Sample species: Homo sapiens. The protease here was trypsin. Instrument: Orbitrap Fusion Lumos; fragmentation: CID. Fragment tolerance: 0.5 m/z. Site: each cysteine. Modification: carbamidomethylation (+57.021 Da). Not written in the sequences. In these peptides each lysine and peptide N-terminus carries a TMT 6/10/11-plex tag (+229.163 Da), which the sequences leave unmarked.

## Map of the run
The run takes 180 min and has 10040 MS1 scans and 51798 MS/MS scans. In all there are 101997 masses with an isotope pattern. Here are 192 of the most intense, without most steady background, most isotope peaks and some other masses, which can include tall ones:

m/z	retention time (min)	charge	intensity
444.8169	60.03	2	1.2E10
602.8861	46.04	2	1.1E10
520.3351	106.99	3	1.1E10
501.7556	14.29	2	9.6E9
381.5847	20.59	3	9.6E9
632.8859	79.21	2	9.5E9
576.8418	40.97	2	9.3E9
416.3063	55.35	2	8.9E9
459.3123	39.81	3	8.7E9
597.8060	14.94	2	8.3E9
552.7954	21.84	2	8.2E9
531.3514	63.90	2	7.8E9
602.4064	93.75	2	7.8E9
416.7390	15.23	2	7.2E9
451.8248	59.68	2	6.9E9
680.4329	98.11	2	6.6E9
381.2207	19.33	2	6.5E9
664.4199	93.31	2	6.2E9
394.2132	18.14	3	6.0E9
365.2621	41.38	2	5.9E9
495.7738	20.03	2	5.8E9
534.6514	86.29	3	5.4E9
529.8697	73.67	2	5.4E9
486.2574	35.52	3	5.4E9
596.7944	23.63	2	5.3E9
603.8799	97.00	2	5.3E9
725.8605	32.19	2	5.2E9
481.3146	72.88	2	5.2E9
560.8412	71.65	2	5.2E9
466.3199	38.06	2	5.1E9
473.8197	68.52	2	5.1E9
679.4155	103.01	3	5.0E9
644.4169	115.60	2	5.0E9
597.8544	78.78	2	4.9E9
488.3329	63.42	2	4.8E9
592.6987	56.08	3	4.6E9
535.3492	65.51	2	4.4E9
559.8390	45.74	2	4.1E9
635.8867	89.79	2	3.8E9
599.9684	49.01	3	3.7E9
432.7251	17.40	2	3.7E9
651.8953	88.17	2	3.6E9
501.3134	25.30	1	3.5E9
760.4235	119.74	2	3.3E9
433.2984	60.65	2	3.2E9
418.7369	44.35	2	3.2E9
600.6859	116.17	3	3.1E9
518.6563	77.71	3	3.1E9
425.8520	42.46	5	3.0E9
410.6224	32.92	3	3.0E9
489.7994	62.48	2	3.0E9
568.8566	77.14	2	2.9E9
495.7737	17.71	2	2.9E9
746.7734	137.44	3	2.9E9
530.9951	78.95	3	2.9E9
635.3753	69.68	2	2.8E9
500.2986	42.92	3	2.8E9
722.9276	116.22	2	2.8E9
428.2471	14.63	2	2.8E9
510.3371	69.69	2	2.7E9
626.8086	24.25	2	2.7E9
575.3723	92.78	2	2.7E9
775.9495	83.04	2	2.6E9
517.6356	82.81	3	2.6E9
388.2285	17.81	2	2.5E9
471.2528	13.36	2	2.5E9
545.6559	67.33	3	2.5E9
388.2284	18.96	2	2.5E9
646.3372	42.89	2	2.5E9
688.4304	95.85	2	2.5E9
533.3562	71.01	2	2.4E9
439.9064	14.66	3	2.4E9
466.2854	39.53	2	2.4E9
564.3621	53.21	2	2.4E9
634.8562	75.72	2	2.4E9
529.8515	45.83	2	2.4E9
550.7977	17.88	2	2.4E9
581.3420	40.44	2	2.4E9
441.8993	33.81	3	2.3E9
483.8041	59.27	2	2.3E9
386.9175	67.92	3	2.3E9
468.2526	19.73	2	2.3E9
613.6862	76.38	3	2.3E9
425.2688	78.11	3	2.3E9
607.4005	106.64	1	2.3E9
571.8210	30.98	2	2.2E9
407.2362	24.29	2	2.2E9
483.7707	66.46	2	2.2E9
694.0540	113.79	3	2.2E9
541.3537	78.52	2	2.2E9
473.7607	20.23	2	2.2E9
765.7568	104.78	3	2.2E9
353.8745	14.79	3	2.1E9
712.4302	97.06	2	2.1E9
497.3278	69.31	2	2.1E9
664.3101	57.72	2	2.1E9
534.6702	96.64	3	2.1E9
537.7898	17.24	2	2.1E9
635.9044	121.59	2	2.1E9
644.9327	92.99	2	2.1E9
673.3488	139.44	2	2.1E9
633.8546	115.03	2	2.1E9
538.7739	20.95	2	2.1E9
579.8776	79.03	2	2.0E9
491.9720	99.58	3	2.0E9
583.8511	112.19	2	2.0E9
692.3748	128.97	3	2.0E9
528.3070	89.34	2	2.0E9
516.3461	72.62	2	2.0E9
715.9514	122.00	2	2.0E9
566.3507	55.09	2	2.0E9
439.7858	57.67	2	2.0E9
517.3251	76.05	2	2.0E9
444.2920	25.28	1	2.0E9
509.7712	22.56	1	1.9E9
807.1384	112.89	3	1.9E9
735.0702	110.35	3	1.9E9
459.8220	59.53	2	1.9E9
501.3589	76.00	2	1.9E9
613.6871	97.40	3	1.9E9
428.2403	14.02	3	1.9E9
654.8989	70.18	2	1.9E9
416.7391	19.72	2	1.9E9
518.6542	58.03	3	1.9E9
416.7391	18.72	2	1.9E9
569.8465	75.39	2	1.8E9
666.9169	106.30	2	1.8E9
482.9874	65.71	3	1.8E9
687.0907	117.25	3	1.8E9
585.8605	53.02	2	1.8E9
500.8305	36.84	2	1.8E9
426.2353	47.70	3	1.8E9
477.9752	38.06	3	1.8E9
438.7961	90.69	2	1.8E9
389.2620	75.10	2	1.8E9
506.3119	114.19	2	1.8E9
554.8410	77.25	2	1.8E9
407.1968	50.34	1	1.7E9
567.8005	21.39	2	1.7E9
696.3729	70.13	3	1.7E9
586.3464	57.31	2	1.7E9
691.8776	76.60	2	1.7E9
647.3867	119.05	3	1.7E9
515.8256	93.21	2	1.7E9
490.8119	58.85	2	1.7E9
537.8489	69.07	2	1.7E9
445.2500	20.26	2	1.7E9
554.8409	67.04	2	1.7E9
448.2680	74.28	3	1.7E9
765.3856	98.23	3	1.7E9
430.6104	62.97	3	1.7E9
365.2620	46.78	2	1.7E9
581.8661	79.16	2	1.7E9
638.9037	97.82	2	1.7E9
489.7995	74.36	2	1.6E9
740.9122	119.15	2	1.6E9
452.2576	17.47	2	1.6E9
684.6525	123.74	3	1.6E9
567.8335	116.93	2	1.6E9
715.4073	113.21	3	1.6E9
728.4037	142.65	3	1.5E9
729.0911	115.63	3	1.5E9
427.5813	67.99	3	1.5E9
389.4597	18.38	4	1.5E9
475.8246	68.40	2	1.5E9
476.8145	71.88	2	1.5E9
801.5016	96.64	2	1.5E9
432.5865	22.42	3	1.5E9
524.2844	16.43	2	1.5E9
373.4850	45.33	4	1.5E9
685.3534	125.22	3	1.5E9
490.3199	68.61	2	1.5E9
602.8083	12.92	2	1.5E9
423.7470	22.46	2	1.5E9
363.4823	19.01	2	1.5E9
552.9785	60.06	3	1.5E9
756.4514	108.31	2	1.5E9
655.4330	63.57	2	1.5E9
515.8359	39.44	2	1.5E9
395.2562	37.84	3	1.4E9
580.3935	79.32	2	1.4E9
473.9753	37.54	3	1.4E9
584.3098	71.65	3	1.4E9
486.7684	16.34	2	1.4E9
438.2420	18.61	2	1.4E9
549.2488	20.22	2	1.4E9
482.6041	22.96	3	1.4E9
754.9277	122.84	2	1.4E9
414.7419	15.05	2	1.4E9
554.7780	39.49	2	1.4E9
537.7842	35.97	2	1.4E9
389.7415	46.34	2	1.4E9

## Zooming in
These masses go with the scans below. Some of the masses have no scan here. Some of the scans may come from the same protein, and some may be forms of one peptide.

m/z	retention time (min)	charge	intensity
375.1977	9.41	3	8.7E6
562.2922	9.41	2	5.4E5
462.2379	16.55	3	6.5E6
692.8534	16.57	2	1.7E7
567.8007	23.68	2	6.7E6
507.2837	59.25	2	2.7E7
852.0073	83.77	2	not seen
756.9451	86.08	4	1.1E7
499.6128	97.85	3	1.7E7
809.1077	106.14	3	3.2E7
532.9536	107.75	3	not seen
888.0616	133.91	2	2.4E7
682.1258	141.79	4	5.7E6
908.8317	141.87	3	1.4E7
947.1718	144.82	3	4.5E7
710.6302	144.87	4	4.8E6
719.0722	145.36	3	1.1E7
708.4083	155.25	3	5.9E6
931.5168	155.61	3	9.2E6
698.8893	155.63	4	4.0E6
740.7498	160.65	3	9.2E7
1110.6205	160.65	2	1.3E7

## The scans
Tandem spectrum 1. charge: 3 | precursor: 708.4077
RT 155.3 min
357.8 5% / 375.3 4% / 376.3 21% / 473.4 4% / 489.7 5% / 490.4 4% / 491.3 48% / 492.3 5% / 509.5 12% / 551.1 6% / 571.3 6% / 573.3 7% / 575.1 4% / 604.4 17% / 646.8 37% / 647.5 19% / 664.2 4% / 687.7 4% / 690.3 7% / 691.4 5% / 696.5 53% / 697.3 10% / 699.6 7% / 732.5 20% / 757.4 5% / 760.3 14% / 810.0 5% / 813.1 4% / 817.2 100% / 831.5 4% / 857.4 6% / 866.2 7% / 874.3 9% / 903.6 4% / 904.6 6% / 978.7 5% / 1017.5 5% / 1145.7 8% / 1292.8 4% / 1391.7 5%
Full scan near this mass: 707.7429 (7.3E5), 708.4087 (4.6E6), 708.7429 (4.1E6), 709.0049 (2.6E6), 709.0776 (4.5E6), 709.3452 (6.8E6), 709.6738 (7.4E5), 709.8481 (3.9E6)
Best candidate: ELVGEFLQFVQLDK
Conf.: 99%
Matched peaks:
817.2,b12 2+
696.5,b10 2+
491.3,y2
646.8,b9 2+
376.3,y1
732.5,y4
604.4,y3
760.3,b11 2+
509.5,b7 2+
874.3,y13-H2O 2+ or b13 2+
1145.7,b8
573.3,b8 2+
904.6,b6
571.3,b3
757.4,b5
1391.7,b10
492.3,y2 M+1
1017.5,b7
978.7,y6
831.5,y5
1292.8,b9
473.4,y2-H2O

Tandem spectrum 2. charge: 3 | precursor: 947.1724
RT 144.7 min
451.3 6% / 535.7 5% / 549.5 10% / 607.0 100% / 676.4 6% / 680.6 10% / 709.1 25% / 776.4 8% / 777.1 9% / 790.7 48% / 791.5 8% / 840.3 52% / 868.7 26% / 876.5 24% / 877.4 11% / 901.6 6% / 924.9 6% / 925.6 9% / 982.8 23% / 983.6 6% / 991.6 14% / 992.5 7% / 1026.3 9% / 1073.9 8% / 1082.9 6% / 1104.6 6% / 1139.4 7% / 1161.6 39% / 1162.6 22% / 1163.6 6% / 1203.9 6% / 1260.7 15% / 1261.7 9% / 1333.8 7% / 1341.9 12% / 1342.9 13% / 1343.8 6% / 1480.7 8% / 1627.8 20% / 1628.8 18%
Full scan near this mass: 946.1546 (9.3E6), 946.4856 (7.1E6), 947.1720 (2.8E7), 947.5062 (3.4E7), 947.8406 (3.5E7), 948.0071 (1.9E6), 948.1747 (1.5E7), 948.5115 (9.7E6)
Best candidate: NEKAPVDFGYVGIDSILEQMR
Conf.: 99%
Matched peaks:
607.0,b7 2+
840.3,b11 2+
790.7,b10 2+
1161.6,y10
868.7,b12 2+
709.1,b9 2+
876.5,y7
982.8,b14 2+
1162.6,y10 M+1
1627.8,y14
1628.8,y14 M+1
1260.7,y11
991.6,y8
877.4,y7 M+1
549.5,b6 2+
680.6,b8 2+
1261.7,y11 M+1
1026.3,b15 2+
1480.7,y13
1139.4,b17 2+
992.5,y8 M+1
1104.6,y9
1203.9,b18 2+
924.9,b13 2+
451.3,b4 2+
676.4,y5
1082.9,b16 2+
901.6,b4

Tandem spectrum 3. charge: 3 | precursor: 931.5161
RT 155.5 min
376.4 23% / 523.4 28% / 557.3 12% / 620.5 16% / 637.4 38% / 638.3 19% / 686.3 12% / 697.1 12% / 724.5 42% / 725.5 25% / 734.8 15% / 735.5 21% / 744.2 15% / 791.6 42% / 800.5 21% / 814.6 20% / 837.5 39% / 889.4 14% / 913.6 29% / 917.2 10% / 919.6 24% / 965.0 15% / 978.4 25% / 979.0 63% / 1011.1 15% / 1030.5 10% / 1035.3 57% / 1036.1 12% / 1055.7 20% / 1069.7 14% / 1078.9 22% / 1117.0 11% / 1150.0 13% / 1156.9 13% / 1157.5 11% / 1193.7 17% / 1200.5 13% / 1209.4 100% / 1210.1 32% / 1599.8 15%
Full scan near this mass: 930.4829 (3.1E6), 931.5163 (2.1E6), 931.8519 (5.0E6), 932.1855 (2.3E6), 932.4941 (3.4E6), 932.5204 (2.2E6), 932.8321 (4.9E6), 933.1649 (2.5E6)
Best candidate: DVIEQLQTTQTIQDILSNFK
Conf.: 99%
Matched peaks:
1209.4,b19 2+
1035.3,b16 2+
791.6,b12-H2O 2+
724.5,y4
837.5,y5
637.4,y3
523.4,y2
725.5,y4 M+1
376.4,y1
1078.9,b17 2+
800.5,b12 2+
814.6,b5
1055.7,b7
638.3,y3 M+1
1193.7,y8
620.5,y3-NH3 or b9-H2O 2+
1599.8,b12
744.2,b11 2+
1069.7,b17-H2O 2+
557.3,b3

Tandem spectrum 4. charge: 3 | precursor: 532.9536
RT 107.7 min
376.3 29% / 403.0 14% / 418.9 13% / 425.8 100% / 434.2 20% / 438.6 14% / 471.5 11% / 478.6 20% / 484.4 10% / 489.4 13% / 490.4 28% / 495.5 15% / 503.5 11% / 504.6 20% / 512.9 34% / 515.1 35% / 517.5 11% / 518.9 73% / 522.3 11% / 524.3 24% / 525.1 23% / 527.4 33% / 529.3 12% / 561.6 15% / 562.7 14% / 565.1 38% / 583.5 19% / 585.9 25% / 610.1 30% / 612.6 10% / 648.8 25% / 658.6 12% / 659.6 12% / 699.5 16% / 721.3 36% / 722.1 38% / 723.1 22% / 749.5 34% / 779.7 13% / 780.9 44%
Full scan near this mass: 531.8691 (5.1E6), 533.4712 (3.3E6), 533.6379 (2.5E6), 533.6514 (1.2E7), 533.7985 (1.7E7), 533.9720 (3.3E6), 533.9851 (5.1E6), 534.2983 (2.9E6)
Best candidate: no reliable match

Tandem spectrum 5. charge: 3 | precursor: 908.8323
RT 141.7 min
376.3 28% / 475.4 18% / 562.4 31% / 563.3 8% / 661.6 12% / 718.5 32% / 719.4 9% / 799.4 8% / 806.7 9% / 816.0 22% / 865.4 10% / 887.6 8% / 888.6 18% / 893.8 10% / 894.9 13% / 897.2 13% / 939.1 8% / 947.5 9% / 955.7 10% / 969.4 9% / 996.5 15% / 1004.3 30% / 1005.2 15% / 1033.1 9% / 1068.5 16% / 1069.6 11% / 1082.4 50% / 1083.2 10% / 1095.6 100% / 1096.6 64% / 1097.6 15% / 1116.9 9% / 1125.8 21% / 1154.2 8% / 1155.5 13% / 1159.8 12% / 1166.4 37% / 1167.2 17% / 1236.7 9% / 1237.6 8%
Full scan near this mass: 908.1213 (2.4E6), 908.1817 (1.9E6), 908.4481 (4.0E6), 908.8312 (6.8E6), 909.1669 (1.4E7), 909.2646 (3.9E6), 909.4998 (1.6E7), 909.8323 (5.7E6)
Best candidate: EFLTFEVPLNDSGSAGLGVSVK
Conf.: 90%
Matched peaks:
1095.6,b7
1096.6,b7 M+1
1082.4,b19 2+
1166.4,b21-H2O 2+
718.5,y5
562.4,y3
1004.3,b17 2+
376.3,y1
1125.8,b20 2+
475.4,y2
888.6,y7
996.5,b6
661.6,y4
865.4,y16 2+
719.4,y5 M+1
947.5,b16 2+
563.3,y3 M+1

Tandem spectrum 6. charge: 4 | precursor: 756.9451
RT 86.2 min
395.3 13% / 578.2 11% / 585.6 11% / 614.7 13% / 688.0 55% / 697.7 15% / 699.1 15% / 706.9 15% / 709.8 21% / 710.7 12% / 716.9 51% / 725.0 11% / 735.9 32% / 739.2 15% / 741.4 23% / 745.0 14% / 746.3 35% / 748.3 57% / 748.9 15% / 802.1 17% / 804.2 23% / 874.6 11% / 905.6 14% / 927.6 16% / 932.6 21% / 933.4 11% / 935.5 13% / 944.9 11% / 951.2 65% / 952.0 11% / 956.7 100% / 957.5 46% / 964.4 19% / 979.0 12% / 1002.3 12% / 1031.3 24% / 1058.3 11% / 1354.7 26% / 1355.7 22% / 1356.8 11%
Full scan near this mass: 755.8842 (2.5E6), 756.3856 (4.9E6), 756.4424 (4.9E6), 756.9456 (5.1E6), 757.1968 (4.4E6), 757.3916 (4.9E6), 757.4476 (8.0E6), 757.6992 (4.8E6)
Best candidate: SSSSTPTSPKPLLQSPKPSLAAR
Conf.: 99%
Matched peaks:
951.2,b22 3+
688.0,y15 3+
716.9,y16 3+
1354.7,y22 2+ or b20 2+
1031.3,y15 2+
804.2,y13 2+
709.8,b10 2+
964.4,b8
699.1,y11 2+
935.5,b14 2+
979.0,b15 2+
578.2,b4
874.6,y21 3+

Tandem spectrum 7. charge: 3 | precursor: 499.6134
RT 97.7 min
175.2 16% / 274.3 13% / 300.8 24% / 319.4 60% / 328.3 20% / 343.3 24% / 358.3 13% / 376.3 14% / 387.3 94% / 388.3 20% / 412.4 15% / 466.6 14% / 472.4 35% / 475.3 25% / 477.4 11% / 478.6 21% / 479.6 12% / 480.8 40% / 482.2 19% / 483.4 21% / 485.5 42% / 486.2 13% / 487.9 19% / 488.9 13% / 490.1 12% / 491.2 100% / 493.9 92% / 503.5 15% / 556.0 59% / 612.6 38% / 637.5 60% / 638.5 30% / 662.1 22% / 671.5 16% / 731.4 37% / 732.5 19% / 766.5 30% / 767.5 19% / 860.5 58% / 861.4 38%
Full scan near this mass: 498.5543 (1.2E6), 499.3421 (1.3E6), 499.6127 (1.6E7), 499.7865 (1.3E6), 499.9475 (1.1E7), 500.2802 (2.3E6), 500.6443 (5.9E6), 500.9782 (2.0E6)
Best candidate: ICPMEHILVR
Conf.: 99%
Matched peaks:
387.3,y3
493.9,p-H2O 3+
319.4,y5 2+
637.5,y5
556.0,b7 2+
860.5,b5
861.4,b5 M+1
612.6,b8 2+
731.4,b4
766.5,y6
638.5,y5 M+1
475.3,a2
343.3,b1
300.8,b3 2+
662.1,b9 2+
483.4,y4-NH3
388.3,y3 M+1
732.5,b4 M+1
767.5,y6 M+1
175.2,y1
503.5,b2
274.3,y2

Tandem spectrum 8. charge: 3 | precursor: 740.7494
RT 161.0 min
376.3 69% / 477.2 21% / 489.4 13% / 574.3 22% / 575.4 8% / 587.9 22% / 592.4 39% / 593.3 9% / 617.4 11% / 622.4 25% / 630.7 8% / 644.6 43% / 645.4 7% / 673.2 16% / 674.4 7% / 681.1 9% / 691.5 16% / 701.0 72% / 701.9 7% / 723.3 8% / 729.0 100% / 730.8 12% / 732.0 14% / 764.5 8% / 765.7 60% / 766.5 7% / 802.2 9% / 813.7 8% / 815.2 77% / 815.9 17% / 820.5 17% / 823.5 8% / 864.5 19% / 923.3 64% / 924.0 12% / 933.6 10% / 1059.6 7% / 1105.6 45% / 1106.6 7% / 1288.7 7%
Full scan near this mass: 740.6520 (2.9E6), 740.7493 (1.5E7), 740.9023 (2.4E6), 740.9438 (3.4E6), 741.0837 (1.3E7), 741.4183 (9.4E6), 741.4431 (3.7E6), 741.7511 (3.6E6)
Best candidate: NIMINLMDILEVDTK
Conf.: 99%
Matched peaks:
815.2,b12 2+
701.0,b10 2+
376.3,y1
923.3,b14 2+
765.7,b11 2+
644.6,b9 2+
592.4,y3
574.3,y3-H2O
587.9,b8 2+
477.2,y2
820.5,y5
691.5,y4
933.6,y6
593.3,y3 M+1
1059.6,b7

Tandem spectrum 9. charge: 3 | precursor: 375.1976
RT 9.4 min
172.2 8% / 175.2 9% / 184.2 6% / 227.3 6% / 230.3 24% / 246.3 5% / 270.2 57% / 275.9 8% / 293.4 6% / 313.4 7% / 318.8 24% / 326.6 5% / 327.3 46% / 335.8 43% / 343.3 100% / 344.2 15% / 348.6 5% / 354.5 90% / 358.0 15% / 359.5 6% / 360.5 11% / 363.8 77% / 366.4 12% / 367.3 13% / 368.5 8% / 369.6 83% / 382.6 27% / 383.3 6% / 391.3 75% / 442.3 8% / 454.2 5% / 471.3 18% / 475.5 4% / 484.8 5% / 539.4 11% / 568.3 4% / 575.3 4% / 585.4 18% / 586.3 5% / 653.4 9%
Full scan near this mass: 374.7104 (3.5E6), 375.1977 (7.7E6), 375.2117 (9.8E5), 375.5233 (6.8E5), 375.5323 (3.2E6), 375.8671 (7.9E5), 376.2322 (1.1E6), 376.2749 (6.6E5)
Best candidate: HGN[Deamidated]NQPAR
Conf.: 95%
Matched peaks:
343.3,y3
369.6,p-H2O 3+
391.3,b5 2+
270.2,b3 2+
327.3,b4 2+
471.3,y4
585.4,y5
367.3,b1
539.4,b3
653.4,b4
175.2,y1
172.2,y3 2+
293.4,y5 2+
184.2,b1 2+
586.3,y5 M+1
246.3,y2
568.3,y5-NH3
475.5,b7 2+

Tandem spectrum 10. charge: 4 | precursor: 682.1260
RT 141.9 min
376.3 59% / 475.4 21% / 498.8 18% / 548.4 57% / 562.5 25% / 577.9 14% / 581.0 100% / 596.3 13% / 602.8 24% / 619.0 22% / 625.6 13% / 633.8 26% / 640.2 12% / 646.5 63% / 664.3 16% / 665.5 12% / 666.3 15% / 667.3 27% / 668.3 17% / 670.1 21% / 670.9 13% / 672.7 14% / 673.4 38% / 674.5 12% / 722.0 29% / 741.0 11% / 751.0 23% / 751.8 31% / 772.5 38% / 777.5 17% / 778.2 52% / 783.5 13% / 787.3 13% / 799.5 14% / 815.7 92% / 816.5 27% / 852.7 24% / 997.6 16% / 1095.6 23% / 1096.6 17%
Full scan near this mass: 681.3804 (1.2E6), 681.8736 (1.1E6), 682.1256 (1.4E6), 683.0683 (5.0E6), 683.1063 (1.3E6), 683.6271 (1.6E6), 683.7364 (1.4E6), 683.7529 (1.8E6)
Best candidate: EFLTFEVPLNDSGSAGLGVSVK via the M+1 peak
Conf.: 85%
Matched peaks:
815.7,y15 2+
376.3,y1
548.4,b7 2+
562.5,y3
1095.6,b7
475.4,y2
1096.6,b7 M+1
596.3,y11 2+

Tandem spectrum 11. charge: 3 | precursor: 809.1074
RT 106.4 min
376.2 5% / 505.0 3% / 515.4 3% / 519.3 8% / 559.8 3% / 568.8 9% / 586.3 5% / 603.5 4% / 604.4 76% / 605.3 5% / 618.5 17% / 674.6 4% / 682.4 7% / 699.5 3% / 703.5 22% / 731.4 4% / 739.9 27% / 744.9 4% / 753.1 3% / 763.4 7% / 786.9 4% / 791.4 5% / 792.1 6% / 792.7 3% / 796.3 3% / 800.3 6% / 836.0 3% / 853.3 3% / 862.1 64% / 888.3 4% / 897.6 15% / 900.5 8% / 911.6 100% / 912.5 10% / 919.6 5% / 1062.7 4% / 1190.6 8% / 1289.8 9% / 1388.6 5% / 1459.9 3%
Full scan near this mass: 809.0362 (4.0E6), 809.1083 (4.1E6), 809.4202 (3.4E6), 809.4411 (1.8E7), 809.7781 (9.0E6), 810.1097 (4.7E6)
Best candidate: LYEQHHVVQDMLVPMK
Conf.: 99%
Matched peaks:
911.6,b13 2+
604.4,y3
862.1,b12 2+
739.9,b10 2+
703.5,y4
618.5,b8 2+
568.8,b7 2+
1289.8,y9
1190.6,y8
519.3,b6 2+
900.5,b5
682.4,b9 2+
605.3,y3 M+1
376.2,y1
1388.6,y10
586.3,y3-H2O
1062.7,y7

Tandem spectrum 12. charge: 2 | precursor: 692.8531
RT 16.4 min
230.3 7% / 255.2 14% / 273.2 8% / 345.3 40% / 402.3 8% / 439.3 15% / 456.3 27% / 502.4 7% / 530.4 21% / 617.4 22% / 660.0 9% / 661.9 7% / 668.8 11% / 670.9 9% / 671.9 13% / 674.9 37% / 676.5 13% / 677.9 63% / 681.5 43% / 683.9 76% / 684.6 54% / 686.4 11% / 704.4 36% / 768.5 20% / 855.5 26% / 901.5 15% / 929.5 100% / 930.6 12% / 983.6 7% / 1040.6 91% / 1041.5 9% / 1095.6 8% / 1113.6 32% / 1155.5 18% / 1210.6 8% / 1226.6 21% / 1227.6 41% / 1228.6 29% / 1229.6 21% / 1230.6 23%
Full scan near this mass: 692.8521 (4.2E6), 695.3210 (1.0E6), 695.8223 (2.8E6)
Best candidate: DGQSSPQPSPR
Conf.: 99%
Matched peaks:
929.5,b7
1040.6,y10
683.9,p-H2O 2+
681.5,y6
345.3,b1
704.4,b5
1113.6,b9
456.3,y4
855.5,y8
617.4,b4
530.4,b3
768.5,y7
901.5,a7
439.3,y4-NH3
255.2,y2-NH3
676.5,a5
930.6,b7 M+1
686.4,b5-H2O
1041.5,y10 M+1
1095.6,b9-H2O
402.3,b2
1210.6,b10
983.6,y9
502.4,a3

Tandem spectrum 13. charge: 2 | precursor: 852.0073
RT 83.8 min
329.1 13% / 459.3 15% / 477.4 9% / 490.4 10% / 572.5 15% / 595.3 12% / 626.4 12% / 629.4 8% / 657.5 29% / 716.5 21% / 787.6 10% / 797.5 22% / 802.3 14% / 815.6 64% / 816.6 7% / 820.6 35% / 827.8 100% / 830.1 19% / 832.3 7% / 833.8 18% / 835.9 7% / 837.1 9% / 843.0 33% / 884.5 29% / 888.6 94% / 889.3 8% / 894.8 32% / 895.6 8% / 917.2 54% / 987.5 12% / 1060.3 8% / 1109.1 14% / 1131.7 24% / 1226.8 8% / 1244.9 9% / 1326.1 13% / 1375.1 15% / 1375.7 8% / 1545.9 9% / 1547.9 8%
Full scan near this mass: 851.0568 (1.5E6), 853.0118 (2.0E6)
Best candidate: GTALGSVPGGSITK
Conf.: 90%
Matched peaks:
888.6,y7
815.6,b7
843.0,p-H2O 2+
1131.7,y10
797.5,b7-H2O
716.5,b6 or y5-H2O
572.5,b4
459.3,b3
1244.9,y11
477.4,y2
629.4,b5
816.6,b7 M+1

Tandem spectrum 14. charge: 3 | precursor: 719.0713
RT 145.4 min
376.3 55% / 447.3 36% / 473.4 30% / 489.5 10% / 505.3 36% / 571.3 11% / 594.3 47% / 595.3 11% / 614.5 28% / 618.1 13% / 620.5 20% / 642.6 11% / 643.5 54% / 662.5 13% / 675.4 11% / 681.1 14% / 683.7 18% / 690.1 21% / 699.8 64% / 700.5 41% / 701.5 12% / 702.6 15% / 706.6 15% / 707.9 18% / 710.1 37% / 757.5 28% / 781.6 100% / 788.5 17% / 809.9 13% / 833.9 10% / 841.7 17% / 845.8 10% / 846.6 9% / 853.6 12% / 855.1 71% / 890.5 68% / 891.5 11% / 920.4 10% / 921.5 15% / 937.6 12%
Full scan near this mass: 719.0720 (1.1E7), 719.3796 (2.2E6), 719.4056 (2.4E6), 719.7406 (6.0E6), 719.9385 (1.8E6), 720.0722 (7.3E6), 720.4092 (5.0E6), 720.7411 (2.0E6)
Best candidate: MVPLCQVEVLYFAK
Conf.: 90%
Matched peaks:
781.6,b11 2+
855.1,b12 2+
890.5,b13 2+
699.8,b10 2+
376.3,y1
643.5,b9 2+
594.3,y3
447.3,y2
757.5,y4
853.6,y5-NH3
595.3,y3 M+1

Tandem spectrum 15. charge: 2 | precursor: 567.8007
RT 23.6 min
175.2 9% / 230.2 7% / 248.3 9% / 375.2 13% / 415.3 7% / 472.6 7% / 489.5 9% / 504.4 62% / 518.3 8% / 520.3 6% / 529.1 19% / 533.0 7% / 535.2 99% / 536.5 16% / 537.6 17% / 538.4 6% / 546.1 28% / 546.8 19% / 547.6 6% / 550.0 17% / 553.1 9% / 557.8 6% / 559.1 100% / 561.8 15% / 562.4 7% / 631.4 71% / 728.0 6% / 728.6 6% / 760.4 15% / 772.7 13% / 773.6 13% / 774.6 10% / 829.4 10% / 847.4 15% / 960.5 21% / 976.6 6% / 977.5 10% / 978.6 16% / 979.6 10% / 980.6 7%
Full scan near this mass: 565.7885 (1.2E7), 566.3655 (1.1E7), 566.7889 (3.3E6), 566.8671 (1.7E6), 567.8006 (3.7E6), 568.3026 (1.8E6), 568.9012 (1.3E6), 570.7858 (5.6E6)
Best candidate: NATDESLR
Conf.: 95%
Matched peaks:
559.1,p-H2O 2+
631.4,b4
504.4,y4
960.5,b7
760.4,b5
847.4,b6
375.2,y3
829.4,b6-H2O
175.2,y1
415.3,b2

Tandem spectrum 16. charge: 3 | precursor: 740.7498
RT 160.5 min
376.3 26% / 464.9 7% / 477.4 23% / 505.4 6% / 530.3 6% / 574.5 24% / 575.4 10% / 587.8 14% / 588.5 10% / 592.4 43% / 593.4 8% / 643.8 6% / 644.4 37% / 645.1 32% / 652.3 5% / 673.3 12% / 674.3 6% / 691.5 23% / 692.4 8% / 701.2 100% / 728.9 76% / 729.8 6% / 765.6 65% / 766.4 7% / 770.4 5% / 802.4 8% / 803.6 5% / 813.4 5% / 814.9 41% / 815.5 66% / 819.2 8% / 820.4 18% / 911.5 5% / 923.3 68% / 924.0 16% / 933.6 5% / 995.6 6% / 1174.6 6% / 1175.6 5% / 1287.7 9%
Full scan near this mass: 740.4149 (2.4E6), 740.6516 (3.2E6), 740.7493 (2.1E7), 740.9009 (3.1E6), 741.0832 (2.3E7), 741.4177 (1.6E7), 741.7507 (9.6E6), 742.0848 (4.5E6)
The same precursor as scan 8. Recurring here: that scan's b12 2+, b14 2+, y1, y2, y3, y4, y5 and y6.
Best candidate: NIMINLMDILEVDTK
Conf.: 99%
Matched peaks:
701.2,b10 2+
923.3,b14 2+
815.5,b5
765.6,b11 2+
592.4,y3
814.9,b12 2+
644.4,b9 2+
376.3,y1
574.5,y3-H2O
477.4,y2
691.5,y4
820.4,y5
587.8,b8 2+
588.5,b3
1287.7,b9
802.4,y5-H2O
593.4,y3 M+1
692.4,y4 M+1
464.9,b6 2+
1174.6,b8
530.3,b7 2+
1175.6,b8 M+1
911.5,b6-NH3
933.6,y6

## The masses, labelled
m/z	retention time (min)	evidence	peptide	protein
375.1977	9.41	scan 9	HGN[Deamidated]NQPAR	ABI1
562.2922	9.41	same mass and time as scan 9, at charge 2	HGN[Deamidated]NQPAR	ABI1
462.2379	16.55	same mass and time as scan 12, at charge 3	DGQSSPQPSPR	CARMIL1
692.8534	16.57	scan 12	DGQSSPQPSPR	CARMIL1
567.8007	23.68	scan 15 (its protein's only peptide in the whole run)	NATDESLR	GPAM (rests on one peptide)
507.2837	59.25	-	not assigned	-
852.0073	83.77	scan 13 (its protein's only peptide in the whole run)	GTALGSVPGGSITK	NCOR2 (rests on one peptide)
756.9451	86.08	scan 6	SSSSTPTSPKPLLQSPKPSLAAR	CARMIL1
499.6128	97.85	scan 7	ICPMEHILVR	NCAPG2
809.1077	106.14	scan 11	LYEQHHVVQDMLVPMK	DHCR24
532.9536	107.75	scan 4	not assigned	-
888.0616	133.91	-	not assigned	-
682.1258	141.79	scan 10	EFLTFEVPLNDSGSAGLGVSVK via the M+1 peak	PARD3
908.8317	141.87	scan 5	EFLTFEVPLNDSGSAGLGVSVK	PARD3
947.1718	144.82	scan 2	NEKAPVDFGYVGIDSILEQMR	SEPTIN9
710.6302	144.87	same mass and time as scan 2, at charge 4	NEKAPVDFGYVGIDSILEQMR	SEPTIN9
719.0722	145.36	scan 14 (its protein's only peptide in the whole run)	MVPLCQVEVLYFAK	MOCS2 (rests on one peptide)
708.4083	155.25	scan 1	ELVGEFLQFVQLDK	NCAPG2
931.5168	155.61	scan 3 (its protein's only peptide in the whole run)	DVIEQLQTTQTIQDILSNFK	TAF5L (rests on one peptide)
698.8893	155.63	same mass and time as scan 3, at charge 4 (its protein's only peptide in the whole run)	DVIEQLQTTQTIQDILSNFK	TAF5L (rests on one peptide)
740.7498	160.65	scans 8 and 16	NIMINLMDILEVDTK	DHCR24
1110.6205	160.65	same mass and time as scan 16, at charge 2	NIMINLMDILEVDTK	DHCR24

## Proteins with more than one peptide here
- Scans 1 and 7: 2 peptides of Condensin-2 complex subunit G2 (NCAPG2, Q86XI2). These scans cover residues 14-27 and 497-506 of its 1143 residues.
- Scans 6 and 12: 2 peptides of F-actin-uncapping protein LRRC16A (CARMIL1, Q5VZK9). These scans cover residues 1247-1269 and 1311-1321 of its 1371 residues.
- Scans 8, 11 and 16: 2 peptides of Delta(24)-sterol reductase (DHCR24, Q15392). These scans cover residues 113-127 and 377-392 of its 516 residues.